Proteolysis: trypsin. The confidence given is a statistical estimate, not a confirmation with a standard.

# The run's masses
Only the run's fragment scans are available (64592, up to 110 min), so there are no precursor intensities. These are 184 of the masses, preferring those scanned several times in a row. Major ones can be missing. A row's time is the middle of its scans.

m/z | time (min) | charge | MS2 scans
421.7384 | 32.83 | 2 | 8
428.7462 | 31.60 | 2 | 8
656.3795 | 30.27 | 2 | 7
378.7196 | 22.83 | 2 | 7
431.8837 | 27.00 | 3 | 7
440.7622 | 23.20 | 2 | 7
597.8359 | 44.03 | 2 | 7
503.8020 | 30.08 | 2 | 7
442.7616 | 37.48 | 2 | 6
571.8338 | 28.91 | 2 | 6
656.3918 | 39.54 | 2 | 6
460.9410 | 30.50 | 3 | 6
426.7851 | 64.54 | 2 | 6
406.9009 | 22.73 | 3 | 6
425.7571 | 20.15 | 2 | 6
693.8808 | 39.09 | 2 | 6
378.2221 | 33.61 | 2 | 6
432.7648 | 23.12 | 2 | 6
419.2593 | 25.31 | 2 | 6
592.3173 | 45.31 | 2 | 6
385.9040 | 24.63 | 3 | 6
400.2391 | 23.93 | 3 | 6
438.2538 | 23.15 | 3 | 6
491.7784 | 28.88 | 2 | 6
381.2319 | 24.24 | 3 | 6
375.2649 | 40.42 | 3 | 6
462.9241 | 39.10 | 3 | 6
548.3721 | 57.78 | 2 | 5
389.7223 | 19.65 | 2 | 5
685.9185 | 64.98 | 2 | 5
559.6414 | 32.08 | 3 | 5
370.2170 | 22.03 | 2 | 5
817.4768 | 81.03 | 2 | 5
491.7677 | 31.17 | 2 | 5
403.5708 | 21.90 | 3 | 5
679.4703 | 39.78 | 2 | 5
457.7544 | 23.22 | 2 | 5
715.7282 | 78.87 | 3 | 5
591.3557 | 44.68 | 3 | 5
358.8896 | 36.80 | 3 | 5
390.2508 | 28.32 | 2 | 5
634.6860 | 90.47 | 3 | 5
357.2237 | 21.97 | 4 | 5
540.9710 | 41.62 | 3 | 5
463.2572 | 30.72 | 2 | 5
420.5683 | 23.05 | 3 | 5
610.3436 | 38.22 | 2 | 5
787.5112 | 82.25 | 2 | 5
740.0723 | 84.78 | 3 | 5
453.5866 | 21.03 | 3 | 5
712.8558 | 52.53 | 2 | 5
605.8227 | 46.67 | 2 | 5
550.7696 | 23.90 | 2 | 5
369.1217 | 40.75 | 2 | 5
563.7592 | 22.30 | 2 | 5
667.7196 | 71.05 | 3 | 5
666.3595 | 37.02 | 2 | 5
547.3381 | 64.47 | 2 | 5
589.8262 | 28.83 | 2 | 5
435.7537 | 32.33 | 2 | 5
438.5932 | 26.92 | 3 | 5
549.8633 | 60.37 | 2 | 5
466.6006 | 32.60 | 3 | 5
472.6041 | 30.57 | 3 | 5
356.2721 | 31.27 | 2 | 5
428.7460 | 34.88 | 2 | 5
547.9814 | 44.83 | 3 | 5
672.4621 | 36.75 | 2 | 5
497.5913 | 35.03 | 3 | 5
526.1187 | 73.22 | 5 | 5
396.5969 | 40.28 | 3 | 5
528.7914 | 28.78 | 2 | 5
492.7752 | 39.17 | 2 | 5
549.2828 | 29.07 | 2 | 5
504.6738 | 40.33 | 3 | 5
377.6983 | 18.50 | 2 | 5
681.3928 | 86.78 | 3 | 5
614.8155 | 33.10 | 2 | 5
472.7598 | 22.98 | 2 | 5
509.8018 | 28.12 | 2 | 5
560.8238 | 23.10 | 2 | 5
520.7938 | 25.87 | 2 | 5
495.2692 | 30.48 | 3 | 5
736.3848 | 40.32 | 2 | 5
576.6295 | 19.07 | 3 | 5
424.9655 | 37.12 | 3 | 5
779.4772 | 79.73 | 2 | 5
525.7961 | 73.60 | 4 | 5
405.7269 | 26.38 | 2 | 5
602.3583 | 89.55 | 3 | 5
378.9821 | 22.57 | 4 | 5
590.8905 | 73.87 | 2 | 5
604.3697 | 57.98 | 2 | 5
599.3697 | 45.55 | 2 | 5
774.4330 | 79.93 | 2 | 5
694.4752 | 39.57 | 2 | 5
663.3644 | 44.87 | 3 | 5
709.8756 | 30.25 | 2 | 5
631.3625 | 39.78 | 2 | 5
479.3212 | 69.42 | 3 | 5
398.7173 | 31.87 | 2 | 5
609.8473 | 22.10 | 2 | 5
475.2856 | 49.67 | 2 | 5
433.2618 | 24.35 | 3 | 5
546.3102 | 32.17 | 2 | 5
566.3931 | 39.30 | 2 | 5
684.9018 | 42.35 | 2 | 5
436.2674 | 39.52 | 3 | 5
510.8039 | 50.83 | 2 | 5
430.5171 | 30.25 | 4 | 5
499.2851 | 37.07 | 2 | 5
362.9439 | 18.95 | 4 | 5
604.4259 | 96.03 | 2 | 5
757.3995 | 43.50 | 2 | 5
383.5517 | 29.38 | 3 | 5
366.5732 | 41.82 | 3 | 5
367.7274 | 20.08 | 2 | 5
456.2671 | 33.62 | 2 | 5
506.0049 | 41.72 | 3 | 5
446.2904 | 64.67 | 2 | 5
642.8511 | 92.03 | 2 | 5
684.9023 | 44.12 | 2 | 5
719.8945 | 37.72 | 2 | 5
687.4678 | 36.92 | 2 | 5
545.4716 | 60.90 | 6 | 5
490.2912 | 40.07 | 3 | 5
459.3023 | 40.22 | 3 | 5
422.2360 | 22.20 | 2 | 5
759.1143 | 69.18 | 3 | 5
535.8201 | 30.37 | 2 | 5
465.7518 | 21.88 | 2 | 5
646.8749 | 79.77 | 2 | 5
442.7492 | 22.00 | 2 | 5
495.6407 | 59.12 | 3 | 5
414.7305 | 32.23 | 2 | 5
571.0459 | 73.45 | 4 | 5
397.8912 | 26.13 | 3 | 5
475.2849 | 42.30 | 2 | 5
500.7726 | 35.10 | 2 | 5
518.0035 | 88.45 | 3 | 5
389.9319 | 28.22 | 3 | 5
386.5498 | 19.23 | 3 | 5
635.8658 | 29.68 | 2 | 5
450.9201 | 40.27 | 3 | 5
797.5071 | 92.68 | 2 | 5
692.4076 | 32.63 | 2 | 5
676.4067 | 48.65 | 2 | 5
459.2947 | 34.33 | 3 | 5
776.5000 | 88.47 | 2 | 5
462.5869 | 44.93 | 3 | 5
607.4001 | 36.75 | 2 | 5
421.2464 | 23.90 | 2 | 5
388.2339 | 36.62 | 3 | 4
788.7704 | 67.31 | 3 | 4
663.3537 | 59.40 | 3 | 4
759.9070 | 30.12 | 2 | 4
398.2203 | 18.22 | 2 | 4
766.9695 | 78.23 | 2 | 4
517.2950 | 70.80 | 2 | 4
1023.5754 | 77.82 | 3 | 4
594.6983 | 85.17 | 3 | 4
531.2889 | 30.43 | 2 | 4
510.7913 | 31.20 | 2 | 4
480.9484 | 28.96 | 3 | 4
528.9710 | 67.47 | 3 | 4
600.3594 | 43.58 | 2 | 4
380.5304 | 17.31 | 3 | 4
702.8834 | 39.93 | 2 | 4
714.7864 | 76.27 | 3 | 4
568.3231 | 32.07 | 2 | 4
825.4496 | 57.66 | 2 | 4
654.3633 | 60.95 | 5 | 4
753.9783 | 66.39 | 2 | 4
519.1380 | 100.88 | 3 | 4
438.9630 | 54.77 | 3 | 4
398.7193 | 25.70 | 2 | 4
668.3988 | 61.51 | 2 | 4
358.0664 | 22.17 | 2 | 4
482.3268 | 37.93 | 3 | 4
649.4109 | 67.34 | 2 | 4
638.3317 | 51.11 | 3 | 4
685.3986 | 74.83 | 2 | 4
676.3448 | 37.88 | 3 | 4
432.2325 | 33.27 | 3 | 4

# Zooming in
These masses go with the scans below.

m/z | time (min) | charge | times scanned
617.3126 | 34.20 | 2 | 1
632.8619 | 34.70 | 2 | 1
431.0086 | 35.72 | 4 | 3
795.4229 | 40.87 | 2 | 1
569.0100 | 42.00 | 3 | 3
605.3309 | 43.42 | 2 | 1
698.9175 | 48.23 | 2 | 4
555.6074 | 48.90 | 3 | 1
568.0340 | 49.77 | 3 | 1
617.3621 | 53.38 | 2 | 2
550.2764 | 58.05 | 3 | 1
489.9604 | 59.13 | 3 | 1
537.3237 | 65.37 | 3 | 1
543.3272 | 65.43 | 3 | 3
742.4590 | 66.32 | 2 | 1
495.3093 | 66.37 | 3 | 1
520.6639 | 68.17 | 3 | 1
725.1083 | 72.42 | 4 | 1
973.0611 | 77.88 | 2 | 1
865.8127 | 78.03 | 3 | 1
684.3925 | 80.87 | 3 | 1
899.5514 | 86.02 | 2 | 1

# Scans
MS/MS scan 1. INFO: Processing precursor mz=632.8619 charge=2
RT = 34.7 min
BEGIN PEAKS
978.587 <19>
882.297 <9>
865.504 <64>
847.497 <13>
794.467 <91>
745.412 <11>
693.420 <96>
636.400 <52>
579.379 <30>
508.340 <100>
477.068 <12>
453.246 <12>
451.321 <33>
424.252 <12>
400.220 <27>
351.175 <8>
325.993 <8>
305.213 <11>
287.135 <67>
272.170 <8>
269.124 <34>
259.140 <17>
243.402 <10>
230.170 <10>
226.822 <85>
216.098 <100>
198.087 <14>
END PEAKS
Best match: NTALATGGAGK(tmtpro)
Assignment confidence: very high, 99%
Ion assignments: {"451.321": "y1+", "508.340": "y2+", "579.379": "y3+", "636.400": "y4+", "693.420": "y5+", "794.467": "y6+", "865.504": "y7+", "978.587": "y8+", "216.098": "b2+", "287.135": "b3+", "400.220": "b4+", "847.497": "y7-H2O+", "424.252": "y7-H2O++", "198.087": "b2-H2O+", "269.124": "b3-H2O+", "453.246": "b5-H2O+", "259.140": "a3+", "305.213": "whole tag"}

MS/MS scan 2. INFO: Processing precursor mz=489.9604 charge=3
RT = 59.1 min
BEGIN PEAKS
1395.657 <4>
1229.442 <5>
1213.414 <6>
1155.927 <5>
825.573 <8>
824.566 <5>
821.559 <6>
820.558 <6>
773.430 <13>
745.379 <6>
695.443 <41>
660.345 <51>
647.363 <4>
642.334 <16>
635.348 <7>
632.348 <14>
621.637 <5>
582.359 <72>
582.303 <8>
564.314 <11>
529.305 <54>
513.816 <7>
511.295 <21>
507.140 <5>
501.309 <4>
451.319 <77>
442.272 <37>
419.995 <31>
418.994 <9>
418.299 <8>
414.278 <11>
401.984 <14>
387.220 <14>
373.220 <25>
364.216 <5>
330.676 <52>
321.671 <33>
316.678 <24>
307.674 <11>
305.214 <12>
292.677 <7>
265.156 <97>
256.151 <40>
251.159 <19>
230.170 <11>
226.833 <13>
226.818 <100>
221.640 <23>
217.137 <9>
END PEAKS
Best match: (tmtpro)-HSMILMK(tmtpro)
Assignment confidence: very high, 99%
Ion assignments: {"451.319": "y1+", "582.359": "y2+", "695.443": "y3+", "442.272": "b1+", "221.640": "b1++", "529.305": "b2+", "265.156": "b2++", "660.345": "b3+", "330.676": "b3++", "773.430": "b4+", "387.220": "b4++", "511.295": "b2-H2O+", "256.151": "b2-H2O++", "642.334": "b3-H2O+", "321.671": "b3-H2O++", "414.278": "a1+", "501.309": "a2+", "632.348": "a3+", "305.214": "whole tag"}

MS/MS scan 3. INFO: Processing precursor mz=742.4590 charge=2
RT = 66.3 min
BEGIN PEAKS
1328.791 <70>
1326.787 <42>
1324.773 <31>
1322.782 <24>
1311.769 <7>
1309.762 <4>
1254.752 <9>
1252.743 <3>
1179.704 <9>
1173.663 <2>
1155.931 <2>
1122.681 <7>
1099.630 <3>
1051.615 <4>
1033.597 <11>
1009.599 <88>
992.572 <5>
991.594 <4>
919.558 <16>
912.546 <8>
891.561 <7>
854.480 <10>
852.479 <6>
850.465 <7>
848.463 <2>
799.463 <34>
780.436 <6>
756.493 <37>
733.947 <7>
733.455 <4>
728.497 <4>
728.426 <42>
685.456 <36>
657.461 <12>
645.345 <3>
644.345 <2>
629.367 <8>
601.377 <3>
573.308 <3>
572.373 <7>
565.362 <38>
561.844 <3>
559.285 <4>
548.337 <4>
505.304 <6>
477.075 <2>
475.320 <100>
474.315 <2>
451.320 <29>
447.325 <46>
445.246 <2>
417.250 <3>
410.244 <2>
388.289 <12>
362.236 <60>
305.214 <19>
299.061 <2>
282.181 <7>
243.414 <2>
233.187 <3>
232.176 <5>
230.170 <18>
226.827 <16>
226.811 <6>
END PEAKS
Best match: (tmtpro)-GLPLAYNK(tmtpro)
Assignment confidence: very high, 99%
Ion assignments: {"451.320": "y1+", "565.362": "y2+", "728.426": "y3+", "799.463": "y4+", "912.546": "y5+", "1009.599": "y6+", "505.304": "y6++", "1122.681": "y7+", "561.844": "y7++", "362.236": "b1+", "475.320": "b2+", "572.373": "b3+", "685.456": "b4+", "756.493": "b5+", "919.558": "b6+", "1033.597": "b7+", "548.337": "y2-NH3+", "992.572": "y6-NH3+", "447.325": "a2+", "657.461": "a4+", "728.497": "a5+", "891.561": "a6+", "733.455": "precursor-H2O++", "733.947": "precursor-NH3++", "282.181": "PLA internal", "445.246": "PLAY internal", "559.285": "PLAYN internal", "305.214": "whole tag"}

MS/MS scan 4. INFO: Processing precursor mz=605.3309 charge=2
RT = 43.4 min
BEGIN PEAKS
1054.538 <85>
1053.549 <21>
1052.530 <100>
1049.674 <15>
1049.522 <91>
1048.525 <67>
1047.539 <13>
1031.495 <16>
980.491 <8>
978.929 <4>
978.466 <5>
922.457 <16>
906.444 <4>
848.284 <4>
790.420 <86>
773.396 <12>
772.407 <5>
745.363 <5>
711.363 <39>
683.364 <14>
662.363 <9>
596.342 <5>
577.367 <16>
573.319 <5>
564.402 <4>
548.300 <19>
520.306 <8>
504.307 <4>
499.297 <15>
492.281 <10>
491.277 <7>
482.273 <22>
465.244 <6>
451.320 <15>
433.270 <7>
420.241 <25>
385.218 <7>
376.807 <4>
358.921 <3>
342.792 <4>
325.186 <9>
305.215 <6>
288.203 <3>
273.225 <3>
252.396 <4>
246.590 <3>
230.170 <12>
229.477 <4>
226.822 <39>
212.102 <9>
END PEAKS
Best match: (tmtpro)-DQYPNLR
Assignment confidence: high, 90%
Ion assignments: {"288.203": "y2+", "499.297": "y4+", "662.363": "y5+", "790.420": "y6+", "420.241": "b1+", "548.300": "b2+", "711.363": "b3+", "922.457": "b5+", "385.218": "y3-NH3+", "482.273": "y4-NH3+", "773.396": "y6-NH3+", "520.306": "a2+", "683.364": "a3+", "325.186": "PNL internal", "305.215": "whole tag"}

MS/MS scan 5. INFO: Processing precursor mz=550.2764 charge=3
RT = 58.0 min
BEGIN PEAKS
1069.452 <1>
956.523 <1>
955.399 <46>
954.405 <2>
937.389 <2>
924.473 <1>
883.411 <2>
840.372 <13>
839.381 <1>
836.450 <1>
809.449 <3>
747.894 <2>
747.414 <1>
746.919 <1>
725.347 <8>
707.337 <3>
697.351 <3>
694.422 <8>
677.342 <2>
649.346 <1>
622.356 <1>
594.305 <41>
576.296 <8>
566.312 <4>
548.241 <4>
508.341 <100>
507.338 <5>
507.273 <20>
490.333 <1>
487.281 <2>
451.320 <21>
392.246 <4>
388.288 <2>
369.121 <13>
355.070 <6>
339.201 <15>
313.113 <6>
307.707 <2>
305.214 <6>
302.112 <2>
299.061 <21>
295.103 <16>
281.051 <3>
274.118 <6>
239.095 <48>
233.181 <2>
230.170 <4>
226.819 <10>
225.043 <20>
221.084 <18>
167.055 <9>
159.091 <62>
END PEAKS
Best match: (tmtpro)-SDSMDDWGK(tmtpro)
Assignment confidence: very high, 99%
Ion assignments: {"451.320": "y1+", "508.341": "y2+", "694.422": "y3+", "809.449": "y4+", "924.473": "y5+", "392.246": "b1+", "507.273": "b2+", "594.305": "b3+", "725.347": "b4+", "840.372": "b5+", "955.399": "b6+", "490.333": "y2-H2O+", "339.201": "y3-NH3++", "576.296": "b3-H2O+", "707.337": "b4-H2O+", "937.389": "b6-H2O+", "566.312": "a3+", "697.351": "a4+", "274.118": "DW-CO internal", "302.112": "DW internal", "159.091": "immonium W", "305.214": "whole tag"}

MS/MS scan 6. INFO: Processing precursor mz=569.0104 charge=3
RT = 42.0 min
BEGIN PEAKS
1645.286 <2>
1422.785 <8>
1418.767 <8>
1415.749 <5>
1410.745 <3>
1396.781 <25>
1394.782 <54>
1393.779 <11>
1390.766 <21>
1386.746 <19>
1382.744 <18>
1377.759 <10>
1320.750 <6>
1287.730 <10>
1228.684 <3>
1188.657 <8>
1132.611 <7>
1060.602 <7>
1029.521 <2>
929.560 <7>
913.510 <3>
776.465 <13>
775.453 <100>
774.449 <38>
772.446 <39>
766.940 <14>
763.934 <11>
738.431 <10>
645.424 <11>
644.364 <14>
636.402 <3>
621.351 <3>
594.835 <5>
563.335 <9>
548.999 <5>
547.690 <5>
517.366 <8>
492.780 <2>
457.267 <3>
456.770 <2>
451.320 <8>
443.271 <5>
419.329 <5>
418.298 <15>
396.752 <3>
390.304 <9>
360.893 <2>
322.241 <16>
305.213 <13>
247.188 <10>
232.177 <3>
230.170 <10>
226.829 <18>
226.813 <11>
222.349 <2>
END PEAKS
Best match: (tmtpro)-IVQMHANK(tmtpro)R
Assignment confidence: very high, 99%
Ion assignments: {"396.752": "y4++", "929.560": "y5+", "1060.602": "y6+", "1188.657": "y7+", "594.835": "y7++", "1287.730": "y8+", "644.364": "y8++", "418.298": "b1+", "517.366": "b2+", "645.424": "b3+", "776.465": "b4+", "913.510": "b5+", "457.267": "b5++", "492.780": "b6++", "456.770": "y5-NH3++", "390.304": "a1+", "563.335": "precursor-NH3+++", "305.213": "whole tag"}

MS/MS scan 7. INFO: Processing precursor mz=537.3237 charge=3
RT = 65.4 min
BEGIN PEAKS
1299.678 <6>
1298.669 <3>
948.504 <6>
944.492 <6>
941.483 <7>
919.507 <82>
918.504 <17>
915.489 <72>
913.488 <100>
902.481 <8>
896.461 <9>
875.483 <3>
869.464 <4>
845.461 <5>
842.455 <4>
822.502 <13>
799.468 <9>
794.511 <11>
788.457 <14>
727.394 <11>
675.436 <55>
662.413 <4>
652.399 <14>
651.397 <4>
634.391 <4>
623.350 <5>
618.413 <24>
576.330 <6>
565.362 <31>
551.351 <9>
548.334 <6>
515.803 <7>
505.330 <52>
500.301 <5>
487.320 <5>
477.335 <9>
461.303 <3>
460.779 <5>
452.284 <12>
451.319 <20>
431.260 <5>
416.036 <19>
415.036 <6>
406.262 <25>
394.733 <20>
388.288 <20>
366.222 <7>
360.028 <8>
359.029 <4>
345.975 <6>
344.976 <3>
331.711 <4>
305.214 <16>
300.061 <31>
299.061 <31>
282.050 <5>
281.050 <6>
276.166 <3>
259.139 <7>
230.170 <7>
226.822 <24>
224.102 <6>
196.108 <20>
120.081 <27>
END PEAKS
Best match: (tmtpro)-TVIGFGS(-h2o)PNK(tmtpro)
Assignment confidence: high, 85%
Ion assignments: {"451.319": "y1+", "565.362": "y2+", "662.413": "y3+", "331.711": "y3++", "366.222": "y4++", "788.457": "y5+", "394.733": "y5++", "406.262": "b1+", "505.330": "b2+", "618.413": "b3+", "675.436": "b4+", "822.502": "b5+", "548.334": "y2-NH3+", "918.504": "y6-NH3+", "487.320": "b2-H2O+", "477.335": "a2+", "794.511": "a5+", "224.102": "GS(-h2o)P internal", "120.081": "immonium F", "305.214": "whole tag"}

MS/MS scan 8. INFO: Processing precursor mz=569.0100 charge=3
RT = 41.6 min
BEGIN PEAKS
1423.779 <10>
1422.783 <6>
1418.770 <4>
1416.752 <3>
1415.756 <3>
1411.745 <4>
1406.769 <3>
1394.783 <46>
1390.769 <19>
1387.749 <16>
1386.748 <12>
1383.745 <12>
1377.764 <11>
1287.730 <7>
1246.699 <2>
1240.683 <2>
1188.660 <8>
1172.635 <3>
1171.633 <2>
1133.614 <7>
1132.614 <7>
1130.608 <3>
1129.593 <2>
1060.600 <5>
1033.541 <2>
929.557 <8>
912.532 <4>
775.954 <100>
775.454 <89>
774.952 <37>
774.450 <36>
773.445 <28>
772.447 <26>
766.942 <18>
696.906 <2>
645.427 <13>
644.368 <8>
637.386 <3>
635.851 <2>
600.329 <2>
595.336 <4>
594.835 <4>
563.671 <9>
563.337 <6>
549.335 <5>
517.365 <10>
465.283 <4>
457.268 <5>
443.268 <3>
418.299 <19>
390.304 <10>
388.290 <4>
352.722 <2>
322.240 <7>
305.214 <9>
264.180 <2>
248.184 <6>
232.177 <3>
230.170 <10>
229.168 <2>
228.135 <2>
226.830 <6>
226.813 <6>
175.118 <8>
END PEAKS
Same precursor as scan 6 and at about the same time. The peaks in common include scan 6's b3+, b5++, y5+, y6+, y7+, y7++, y8+ and y8++.
Best match: (tmtpro)-IVQMHANK(tmtpro)R
Assignment confidence: very high, 99%
Ion assignments: {"175.118": "y1+", "929.557": "y5+", "465.283": "y5++", "1060.600": "y6+", "1188.660": "y7+", "594.835": "y7++", "1287.730": "y8+", "644.368": "y8++", "418.299": "b1+", "517.365": "b2+", "645.427": "b3+", "457.268": "b5++", "352.722": "y3-NH3++", "912.532": "y5-NH3+", "1171.633": "y7-NH3+", "635.851": "y8-NH3++", "390.304": "a1+", "563.337": "precursor-NH3+++", "305.214": "whole tag", "563.671": "precursor-NH3+++ M+1", "595.336": "y7++ M+1", "1172.635": "y7-NH3+ M+1"}

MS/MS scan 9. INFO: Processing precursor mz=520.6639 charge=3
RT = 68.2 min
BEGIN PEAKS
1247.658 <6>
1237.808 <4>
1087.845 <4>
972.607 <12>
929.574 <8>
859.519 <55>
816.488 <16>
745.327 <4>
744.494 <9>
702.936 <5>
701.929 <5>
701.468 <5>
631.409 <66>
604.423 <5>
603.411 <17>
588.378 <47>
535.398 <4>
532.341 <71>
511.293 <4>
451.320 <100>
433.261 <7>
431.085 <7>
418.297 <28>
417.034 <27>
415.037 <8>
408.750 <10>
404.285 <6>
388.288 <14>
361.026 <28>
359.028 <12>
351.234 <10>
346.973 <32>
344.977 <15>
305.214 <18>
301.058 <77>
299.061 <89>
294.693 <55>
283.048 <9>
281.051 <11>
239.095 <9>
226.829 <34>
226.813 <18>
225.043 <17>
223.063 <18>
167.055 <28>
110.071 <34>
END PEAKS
Best match: (tmtpro)-LNVIDLHK(tmtpro)
Assignment confidence: very high, 99%
Ion assignments: {"451.320": "y1+", "588.378": "y2+", "294.693": "y2++", "701.468": "y3+", "351.234": "y3++", "816.488": "y4+", "408.750": "y4++", "929.574": "y5+", "418.297": "b1+", "532.341": "b2+", "631.409": "b3+", "744.494": "b4+", "859.519": "b5+", "972.607": "b6+", "603.411": "a3+", "110.071": "immonium H", "305.214": "whole tag"}

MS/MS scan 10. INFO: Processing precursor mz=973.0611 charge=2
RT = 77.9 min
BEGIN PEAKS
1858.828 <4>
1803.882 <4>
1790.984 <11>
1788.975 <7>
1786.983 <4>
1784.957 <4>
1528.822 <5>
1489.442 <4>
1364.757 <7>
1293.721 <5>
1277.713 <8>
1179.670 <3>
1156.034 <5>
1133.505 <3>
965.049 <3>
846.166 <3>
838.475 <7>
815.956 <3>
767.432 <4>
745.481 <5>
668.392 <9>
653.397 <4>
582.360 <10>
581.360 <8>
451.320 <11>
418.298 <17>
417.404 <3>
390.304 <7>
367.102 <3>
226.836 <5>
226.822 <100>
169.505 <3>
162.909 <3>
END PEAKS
Best match: (tmtpro)-IYSPTQLANAMK(tmtpro)
Assignment confidence: very high, 99%
Ion assignments: {"451.320": "y1+", "582.360": "y2+", "653.397": "y3+", "767.432": "y4+", "838.475": "y5+", "1277.713": "y9+", "1364.757": "y10+", "418.298": "b1+", "581.360": "b2+", "668.392": "b3+", "390.304": "a1+"}

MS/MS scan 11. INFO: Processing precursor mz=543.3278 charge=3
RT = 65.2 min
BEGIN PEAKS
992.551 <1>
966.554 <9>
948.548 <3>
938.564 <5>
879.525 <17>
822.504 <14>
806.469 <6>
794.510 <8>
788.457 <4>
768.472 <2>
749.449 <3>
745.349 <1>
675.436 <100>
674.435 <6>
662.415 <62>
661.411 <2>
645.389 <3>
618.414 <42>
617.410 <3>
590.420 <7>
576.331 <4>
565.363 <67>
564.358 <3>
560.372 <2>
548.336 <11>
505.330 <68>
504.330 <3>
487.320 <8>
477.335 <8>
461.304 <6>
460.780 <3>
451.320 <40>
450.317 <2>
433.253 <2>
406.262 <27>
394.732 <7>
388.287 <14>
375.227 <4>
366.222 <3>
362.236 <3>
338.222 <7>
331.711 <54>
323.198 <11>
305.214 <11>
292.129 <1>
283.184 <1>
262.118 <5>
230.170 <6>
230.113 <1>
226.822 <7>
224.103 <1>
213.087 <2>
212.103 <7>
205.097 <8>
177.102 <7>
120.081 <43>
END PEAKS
Compared with scan 7, this peptide measures about 18.01 Da heavier. Shared peaks include scan 7's b2+, b3+, b4+, b5+, y1+, y2+, y3+ and y3++. Moved by the same mass, divided by the ion's charge: scan 7's y4++ to 375.227, y5+ to 806.469.
Best match: (tmtpro)-TVIGFGSPNK(tmtpro)
Assignment confidence: very high, 99%
Ion assignments: {"451.320": "y1+", "565.363": "y2+", "283.184": "y2++", "662.415": "y3+", "331.711": "y3++", "749.449": "y4+", "375.227": "y4++", "806.469": "y5+", "406.262": "b1+", "505.330": "b2+", "618.414": "b3+", "675.436": "b4+", "822.504": "b5+", "879.525": "b6+", "966.554": "b7+", "548.336": "y2-NH3+", "645.389": "y3-NH3+", "323.198": "y3-NH3++", "366.222": "y4-H2O++", "788.457": "y5-H2O+", "394.732": "y5-H2O++", "992.551": "y7-H2O+", "487.320": "b2-H2O+", "948.548": "b7-H2O+", "477.335": "a2+", "590.420": "a3+", "794.510": "a5+", "938.564": "a7+", "177.102": "GF-CO internal", "205.097": "GF internal", "212.103": "PN internal", "262.118": "GFG internal", "292.129": "FGS internal", "120.081": "immonium F", "305.214": "whole tag"}

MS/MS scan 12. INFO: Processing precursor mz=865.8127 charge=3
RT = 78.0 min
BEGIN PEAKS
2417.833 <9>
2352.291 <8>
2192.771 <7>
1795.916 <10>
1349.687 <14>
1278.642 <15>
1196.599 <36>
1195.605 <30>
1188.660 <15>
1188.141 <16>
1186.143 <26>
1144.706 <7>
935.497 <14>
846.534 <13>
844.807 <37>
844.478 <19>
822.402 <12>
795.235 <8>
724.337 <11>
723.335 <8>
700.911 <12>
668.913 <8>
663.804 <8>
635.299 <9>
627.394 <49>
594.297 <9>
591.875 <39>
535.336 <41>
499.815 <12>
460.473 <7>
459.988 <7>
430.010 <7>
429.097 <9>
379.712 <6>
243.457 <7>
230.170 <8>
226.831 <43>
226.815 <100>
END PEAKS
Best match: (tmtpro)-K(tmtpro)NFALAM(ox)PYLVEQGFSR
Assignment confidence: very high, 99%
Ion assignments: {"594.297": "y5+", "723.335": "y6+", "822.402": "y7+", "935.497": "y8+", "1195.605": "y10+", "499.815": "b3++", "535.336": "b4++", "591.875": "b5++", "627.394": "b6++", "700.911": "b7++", "1278.642": "y11-CH4SO+", "1349.687": "y12-CH4SO+", "844.478": "precursor-CH4SO+++", "844.807": "precursor-CH4SO+++ M+1", "1196.599": "y10+ M+1"}

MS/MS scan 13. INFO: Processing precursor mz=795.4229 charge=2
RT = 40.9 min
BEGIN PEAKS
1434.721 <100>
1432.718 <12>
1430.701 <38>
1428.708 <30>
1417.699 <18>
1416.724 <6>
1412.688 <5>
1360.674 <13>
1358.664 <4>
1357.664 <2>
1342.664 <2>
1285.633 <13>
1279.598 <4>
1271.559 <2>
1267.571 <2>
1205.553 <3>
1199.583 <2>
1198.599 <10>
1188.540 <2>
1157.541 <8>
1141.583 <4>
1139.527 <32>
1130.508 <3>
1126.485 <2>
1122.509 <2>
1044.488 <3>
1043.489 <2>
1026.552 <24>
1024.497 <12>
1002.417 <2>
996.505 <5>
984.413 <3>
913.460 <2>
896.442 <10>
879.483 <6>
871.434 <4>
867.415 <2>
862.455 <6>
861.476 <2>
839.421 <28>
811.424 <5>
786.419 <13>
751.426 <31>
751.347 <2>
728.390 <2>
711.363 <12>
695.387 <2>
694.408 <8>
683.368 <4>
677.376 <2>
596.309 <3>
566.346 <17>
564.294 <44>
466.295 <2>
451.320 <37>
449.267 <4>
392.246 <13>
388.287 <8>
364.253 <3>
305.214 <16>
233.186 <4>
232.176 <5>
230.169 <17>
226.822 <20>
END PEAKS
Best match: (tmtpro)-SGDFQGQDK(tmtpro)
Assignment confidence: very high, 99%
Ion assignments: {"451.320": "y1+", "566.346": "y2+", "694.408": "y3+", "751.426": "y4+", "879.483": "y5+", "1026.552": "y6+", "1141.583": "y7+", "1198.599": "y8+", "392.246": "b1+", "449.267": "b2+", "564.294": "b3+", "711.363": "b4+", "839.421": "b5+", "896.442": "b6+", "1024.497": "b7+", "1139.527": "b8+", "677.376": "y3-NH3+", "861.476": "y5-H2O+", "862.455": "y5-NH3+", "1122.509": "b8-NH3+", "364.253": "a1+", "683.368": "a4+", "811.424": "a5+", "996.505": "a7+", "786.419": "precursor-H2O++", "305.214": "whole tag"}

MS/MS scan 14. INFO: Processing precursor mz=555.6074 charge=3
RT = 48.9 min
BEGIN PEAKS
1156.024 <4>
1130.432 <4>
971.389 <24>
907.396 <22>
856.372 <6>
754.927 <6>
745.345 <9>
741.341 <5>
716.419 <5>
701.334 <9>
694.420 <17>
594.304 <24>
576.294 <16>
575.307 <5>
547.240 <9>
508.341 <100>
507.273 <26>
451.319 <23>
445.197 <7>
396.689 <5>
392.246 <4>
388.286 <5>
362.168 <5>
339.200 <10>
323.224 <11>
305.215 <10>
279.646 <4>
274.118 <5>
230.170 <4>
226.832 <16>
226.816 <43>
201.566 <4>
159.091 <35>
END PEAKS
Relative to scan 5, this peptide measures about 15.99 Da heavier. The peaks in common include that scan's b1+, b2+, b3+, y1+, y2+ and y3+. Moved by the same mass: that scan's b4+ to 741.341, b5+ to 856.372, b6+ to 971.389.
Best match: (tmtpro)-SDSM(ox)DDWGK(tmtpro)
Assignment confidence: very high, 99%
Ion assignments: {"451.319": "y1+", "508.341": "y2+", "694.420": "y3+", "392.246": "b1+", "507.273": "b2+", "594.304": "b3+", "741.341": "b4+", "856.372": "b5+", "971.389": "b6+", "339.200": "y3-NH3++", "576.294": "b3-H2O+", "907.396": "b6-CH4SO+", "159.091": "immonium W", "305.215": "whole tag"}

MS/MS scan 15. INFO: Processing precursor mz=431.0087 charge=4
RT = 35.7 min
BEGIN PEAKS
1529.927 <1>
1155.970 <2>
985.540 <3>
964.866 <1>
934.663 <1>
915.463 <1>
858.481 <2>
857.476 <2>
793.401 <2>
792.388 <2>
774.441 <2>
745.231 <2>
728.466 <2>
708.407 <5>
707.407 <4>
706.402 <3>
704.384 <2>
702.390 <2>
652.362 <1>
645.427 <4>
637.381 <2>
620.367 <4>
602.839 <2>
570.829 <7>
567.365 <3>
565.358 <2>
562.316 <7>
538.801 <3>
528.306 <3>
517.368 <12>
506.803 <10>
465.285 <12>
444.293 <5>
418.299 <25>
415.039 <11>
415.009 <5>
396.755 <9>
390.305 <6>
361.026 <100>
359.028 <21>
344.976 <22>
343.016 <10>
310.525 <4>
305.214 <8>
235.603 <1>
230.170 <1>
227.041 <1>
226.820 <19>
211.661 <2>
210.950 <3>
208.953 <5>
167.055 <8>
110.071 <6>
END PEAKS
Against scan 6, this peptide measures about 16.00 Da heavier. Recurring here: that scan's b1+, b2+, b3+ and y4++. Moved by the same mass, divided by the ion's charge: scan 6's y8++ to 652.362.
Best match: (tmtpro)-IVQM(ox)HANK(tmtpro)R
Assignment confidence: very high, 99%
Ion assignments: {"396.755": "y4++", "465.285": "y5++", "310.525": "y5+++", "538.801": "y6++", "652.362": "y8++", "418.299": "b1+", "517.368": "b2+", "645.427": "b3+", "506.803": "y6-CH4SO++", "620.367": "y8-CH4SO++", "728.466": "b4-CH4SO+", "390.305": "a1+", "415.009": "precursor-CH4SO++++", "110.071": "immonium H", "305.214": "whole tag"}

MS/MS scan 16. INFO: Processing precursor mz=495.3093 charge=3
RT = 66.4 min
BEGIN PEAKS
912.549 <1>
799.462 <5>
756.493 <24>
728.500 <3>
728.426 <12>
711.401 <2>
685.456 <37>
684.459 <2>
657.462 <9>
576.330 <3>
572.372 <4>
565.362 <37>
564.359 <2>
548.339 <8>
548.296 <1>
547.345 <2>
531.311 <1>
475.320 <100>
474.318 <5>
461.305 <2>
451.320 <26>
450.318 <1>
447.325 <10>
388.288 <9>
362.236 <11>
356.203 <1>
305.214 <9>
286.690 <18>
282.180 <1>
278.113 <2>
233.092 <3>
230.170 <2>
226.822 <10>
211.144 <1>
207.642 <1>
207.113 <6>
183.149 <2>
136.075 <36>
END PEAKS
The same neutral mass as scan 3, in a different charge state and at about the same time. The peaks in common include scan 3's b3+, b4+, b5+, y1+, y2+, y3+, y4+ and y5+.
Best match: (tmtpro)-GLPLAYNK(tmtpro)
Assignment confidence: very high, 99%
Ion assignments: {"451.320": "y1+", "565.362": "y2+", "728.426": "y3+", "799.462": "y4+", "912.549": "y5+", "362.236": "b1+", "475.320": "b2+", "572.372": "b3+", "685.456": "b4+", "756.493": "b5+", "548.339": "y2-NH3+", "711.401": "y3-NH3+", "356.203": "y3-NH3++", "447.325": "a2+", "657.462": "a4+", "728.500": "a5+", "183.149": "LP-CO internal", "211.144": "LP internal", "278.113": "YN internal", "282.180": "PLA internal", "136.075": "immonium Y", "305.214": "whole tag"}

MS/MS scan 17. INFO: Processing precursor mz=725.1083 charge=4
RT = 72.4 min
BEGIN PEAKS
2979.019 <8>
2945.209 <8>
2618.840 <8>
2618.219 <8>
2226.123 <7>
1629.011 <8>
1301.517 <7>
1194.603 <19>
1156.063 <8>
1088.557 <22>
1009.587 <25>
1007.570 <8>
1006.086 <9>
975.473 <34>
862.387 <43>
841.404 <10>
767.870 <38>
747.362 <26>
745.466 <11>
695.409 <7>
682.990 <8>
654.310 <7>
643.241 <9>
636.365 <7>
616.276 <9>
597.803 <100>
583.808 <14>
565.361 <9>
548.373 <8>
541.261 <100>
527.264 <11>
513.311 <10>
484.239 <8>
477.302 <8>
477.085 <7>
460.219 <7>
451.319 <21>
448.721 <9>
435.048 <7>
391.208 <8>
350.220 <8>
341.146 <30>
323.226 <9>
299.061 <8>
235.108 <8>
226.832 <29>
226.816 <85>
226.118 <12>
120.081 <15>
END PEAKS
Best match: (tmtpro)-AHHMDANLPQDFQILDSEDQLR
Assignment confidence: very high, 99%
Ion assignments: {"747.362": "y6+", "862.387": "y7+", "975.473": "y8+", "1088.557": "y9+", "513.311": "b2+", "391.208": "b4++", "448.721": "b5++", "484.239": "b6++", "541.261": "b7++", "1194.603": "b8+", "597.803": "b8++", "767.870": "b11++", "841.404": "b12++", "226.118": "PQ internal", "341.146": "PQD internal", "120.081": "immonium F"}

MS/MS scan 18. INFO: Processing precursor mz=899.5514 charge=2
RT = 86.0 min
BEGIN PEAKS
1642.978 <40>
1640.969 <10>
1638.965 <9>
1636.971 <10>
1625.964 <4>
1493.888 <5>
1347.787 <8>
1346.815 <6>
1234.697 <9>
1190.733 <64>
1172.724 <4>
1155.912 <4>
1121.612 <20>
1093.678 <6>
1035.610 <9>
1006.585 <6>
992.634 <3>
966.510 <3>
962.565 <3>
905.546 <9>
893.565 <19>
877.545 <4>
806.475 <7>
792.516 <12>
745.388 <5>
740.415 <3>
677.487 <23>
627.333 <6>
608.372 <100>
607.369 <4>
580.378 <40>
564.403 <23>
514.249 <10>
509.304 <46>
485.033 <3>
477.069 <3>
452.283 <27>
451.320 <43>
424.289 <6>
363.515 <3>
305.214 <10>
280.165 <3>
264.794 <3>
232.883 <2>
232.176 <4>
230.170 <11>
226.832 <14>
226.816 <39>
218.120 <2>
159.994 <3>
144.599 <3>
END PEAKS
Best match: (tmtpro)-FGVPTVTDIIK(tmtpro)
Assignment confidence: very high, 99%
Ion assignments: {"451.320": "y1+", "564.403": "y2+", "677.487": "y3+", "792.516": "y4+", "893.565": "y5+", "992.634": "y6+", "1093.678": "y7+", "1190.733": "y8+", "1346.815": "y10+", "452.283": "b1+", "509.304": "b2+", "608.372": "b3+", "806.475": "b5+", "905.546": "b6+", "1006.585": "b7+", "1121.612": "b8+", "1234.697": "b9+", "1347.787": "b10+", "1172.724": "y8-H2O+", "424.289": "a1+", "580.378": "a3+", "877.545": "a6+", "514.249": "PTVTD internal", "627.333": "PTVTDI internal", "305.214": "whole tag"}

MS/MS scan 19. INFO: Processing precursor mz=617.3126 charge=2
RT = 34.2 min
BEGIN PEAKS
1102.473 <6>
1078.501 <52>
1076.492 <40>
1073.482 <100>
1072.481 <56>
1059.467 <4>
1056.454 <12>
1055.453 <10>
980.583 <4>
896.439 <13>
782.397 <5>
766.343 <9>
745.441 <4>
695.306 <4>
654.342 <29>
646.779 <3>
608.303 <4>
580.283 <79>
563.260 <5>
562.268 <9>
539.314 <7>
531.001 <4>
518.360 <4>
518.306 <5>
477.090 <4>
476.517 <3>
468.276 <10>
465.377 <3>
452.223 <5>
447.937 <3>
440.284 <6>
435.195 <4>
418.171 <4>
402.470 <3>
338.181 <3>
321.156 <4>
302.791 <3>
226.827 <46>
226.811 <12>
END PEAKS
Best match: (tmtpro)-YADQNYR
Assignment confidence: very high, 99%
Ion assignments: {"338.181": "y2+", "452.223": "y3+", "580.283": "y4+", "695.306": "y5+", "766.343": "y6+", "468.276": "b1+", "539.314": "b2+", "654.342": "b3+", "782.397": "b4+", "896.439": "b5+", "321.156": "y2-NH3+", "435.195": "y3-NH3+", "562.268": "y4-H2O+", "563.260": "y4-NH3+", "440.284": "a1+", "608.303": "precursor-H2O++"}

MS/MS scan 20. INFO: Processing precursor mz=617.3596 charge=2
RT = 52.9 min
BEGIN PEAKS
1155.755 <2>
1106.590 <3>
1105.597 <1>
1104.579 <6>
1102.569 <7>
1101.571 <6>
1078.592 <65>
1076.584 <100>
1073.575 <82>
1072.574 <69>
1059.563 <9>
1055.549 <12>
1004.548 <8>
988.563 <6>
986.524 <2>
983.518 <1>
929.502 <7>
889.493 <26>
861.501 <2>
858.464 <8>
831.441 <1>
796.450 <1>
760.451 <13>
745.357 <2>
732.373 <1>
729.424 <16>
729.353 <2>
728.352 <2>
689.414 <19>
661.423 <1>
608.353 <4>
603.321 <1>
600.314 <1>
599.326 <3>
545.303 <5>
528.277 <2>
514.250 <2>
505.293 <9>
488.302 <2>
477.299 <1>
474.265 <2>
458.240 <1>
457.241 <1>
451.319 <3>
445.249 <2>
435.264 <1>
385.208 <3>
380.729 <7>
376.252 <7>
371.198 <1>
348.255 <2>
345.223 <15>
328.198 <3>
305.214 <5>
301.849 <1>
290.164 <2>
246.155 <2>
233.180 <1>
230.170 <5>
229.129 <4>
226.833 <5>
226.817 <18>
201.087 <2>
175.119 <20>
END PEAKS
Best match: (tmtpro)-AELAAEVAR
Assignment confidence: very high, 99%
Ion assignments: {"175.119": "y1+", "246.155": "y2+", "345.223": "y3+", "474.265": "y4+", "545.303": "y5+", "729.424": "y7+", "858.464": "y8+", "376.252": "b1+", "505.293": "b2+", "689.414": "b4+", "760.451": "b5+", "889.493": "b6+", "988.563": "b7+", "229.129": "y2-NH3+", "328.198": "y3-NH3+", "457.241": "y4-NH3+", "528.277": "y5-NH3+", "348.255": "a1+", "477.299": "a2+", "661.423": "a4+", "861.501": "a6+", "608.353": "precursor-H2O++", "385.208": "ELAA internal", "305.214": "whole tag"}

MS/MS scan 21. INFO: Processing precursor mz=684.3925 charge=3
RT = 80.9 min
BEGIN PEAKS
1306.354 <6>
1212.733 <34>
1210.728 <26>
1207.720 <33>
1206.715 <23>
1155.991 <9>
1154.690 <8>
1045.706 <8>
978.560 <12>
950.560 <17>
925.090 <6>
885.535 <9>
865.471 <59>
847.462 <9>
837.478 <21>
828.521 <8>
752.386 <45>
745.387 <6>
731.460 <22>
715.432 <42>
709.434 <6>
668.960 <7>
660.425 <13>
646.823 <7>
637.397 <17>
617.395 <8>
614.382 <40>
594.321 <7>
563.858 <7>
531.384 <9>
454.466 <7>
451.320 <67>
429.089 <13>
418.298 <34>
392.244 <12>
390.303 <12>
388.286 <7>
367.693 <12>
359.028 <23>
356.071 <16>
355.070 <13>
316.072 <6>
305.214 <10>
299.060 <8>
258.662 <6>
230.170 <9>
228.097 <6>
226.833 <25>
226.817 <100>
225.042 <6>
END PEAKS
Best match: (tmtpro)-SW(ox)TGLISTGITYK(tmtpro)
Assignment confidence: high, 90%
Ion assignments: {"451.320": "y1+", "614.382": "y2+", "715.432": "y3+", "828.521": "y4+", "885.535": "y5+", "392.244": "b1+", "594.321": "b2+", "752.386": "b4+", "865.471": "b5+", "978.560": "b6+", "847.462": "b5-H2O+", "837.478": "a5+", "950.560": "a6+", "305.214": "whole tag"}

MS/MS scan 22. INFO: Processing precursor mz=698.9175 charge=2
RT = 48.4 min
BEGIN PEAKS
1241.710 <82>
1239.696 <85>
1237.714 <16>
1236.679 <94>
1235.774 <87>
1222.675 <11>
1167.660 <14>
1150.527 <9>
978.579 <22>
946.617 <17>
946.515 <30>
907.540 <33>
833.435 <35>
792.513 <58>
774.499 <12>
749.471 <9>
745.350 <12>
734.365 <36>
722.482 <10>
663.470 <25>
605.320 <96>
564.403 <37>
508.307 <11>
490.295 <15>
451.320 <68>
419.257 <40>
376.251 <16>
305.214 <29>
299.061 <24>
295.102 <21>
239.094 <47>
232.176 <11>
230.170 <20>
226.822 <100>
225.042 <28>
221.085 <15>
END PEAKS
Best match: (tmtpro)-NAN(deam)EVLK(tmtpro)
Assignment confidence: very high, 99%
Ion assignments: {"451.320": "y1+", "564.403": "y2+", "663.470": "y3+", "792.513": "y4+", "907.540": "y5+", "978.579": "y6+", "419.257": "b1+", "490.295": "b2+", "605.320": "b3+", "734.365": "b4+", "833.435": "b5+", "946.515": "b6+", "774.499": "y4-H2O+", "305.214": "whole tag"}

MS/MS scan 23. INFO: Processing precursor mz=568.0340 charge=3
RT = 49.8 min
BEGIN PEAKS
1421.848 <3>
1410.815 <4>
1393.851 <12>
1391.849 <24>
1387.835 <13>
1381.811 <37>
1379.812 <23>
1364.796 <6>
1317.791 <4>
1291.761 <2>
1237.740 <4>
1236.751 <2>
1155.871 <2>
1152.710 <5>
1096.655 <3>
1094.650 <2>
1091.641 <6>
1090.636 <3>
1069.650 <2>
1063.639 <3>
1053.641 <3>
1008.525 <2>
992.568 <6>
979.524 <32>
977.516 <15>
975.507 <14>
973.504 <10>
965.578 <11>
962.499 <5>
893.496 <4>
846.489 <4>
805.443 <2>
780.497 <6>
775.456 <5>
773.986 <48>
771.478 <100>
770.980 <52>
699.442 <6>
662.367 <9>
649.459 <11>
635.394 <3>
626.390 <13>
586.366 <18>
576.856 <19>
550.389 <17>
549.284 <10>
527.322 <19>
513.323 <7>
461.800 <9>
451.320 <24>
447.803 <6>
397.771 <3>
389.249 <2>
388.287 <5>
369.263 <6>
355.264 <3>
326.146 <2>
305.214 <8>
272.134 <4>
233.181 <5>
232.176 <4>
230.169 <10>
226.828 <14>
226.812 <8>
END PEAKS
Best match: (tmtpro)-K(tmtpro)GQMVVK(tmtpro)
Assignment confidence: very high, 99%
Ion assignments: {"451.320": "y1+", "550.389": "y2+", "649.459": "y3+", "780.497": "y4+", "965.578": "y6+", "369.263": "b1++", "397.771": "b2++", "461.800": "b3++", "1053.641": "b4+", "527.322": "b4++", "1152.710": "b5+", "576.856": "b5++", "626.390": "b6++", "305.214": "whole tag"}

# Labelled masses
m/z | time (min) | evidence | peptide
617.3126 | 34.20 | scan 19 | (tmtpro)-YADQNYR
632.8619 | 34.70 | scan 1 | NTALATGGAGK(tmtpro)
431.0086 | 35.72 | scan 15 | (tmtpro)-IVQM(ox)HANK(tmtpro)R
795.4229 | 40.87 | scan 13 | (tmtpro)-SGDFQGQDK(tmtpro)
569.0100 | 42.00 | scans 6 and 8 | (tmtpro)-IVQMHANK(tmtpro)R
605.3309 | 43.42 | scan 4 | (tmtpro)-DQYPNLR
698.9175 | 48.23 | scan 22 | (tmtpro)-NAN(deam)EVLK(tmtpro)
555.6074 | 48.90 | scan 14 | (tmtpro)-SDSM(ox)DDWGK(tmtpro)
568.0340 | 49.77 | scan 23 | (tmtpro)-K(tmtpro)GQMVVK(tmtpro)
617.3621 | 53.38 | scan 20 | (tmtpro)-AELAAEVAR
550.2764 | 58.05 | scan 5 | (tmtpro)-SDSMDDWGK(tmtpro)
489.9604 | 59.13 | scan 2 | (tmtpro)-HSMILMK(tmtpro)
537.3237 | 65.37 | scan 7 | (tmtpro)-TVIGFGS(-h2o)PNK(tmtpro)
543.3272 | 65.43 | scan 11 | (tmtpro)-TVIGFGSPNK(tmtpro)
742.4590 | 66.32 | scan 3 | (tmtpro)-GLPLAYNK(tmtpro)
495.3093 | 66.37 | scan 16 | (tmtpro)-GLPLAYNK(tmtpro)
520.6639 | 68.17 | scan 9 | (tmtpro)-LNVIDLHK(tmtpro)
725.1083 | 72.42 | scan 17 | (tmtpro)-AHHMDANLPQDFQILDSEDQLR
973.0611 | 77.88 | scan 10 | (tmtpro)-IYSPTQLANAMK(tmtpro)
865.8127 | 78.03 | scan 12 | (tmtpro)-K(tmtpro)NFALAM(ox)PYLVEQGFSR
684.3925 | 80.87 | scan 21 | (tmtpro)-SW(ox)TGLISTGITYK(tmtpro)
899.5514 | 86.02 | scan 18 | (tmtpro)-FGVPTVTDIIK(tmtpro)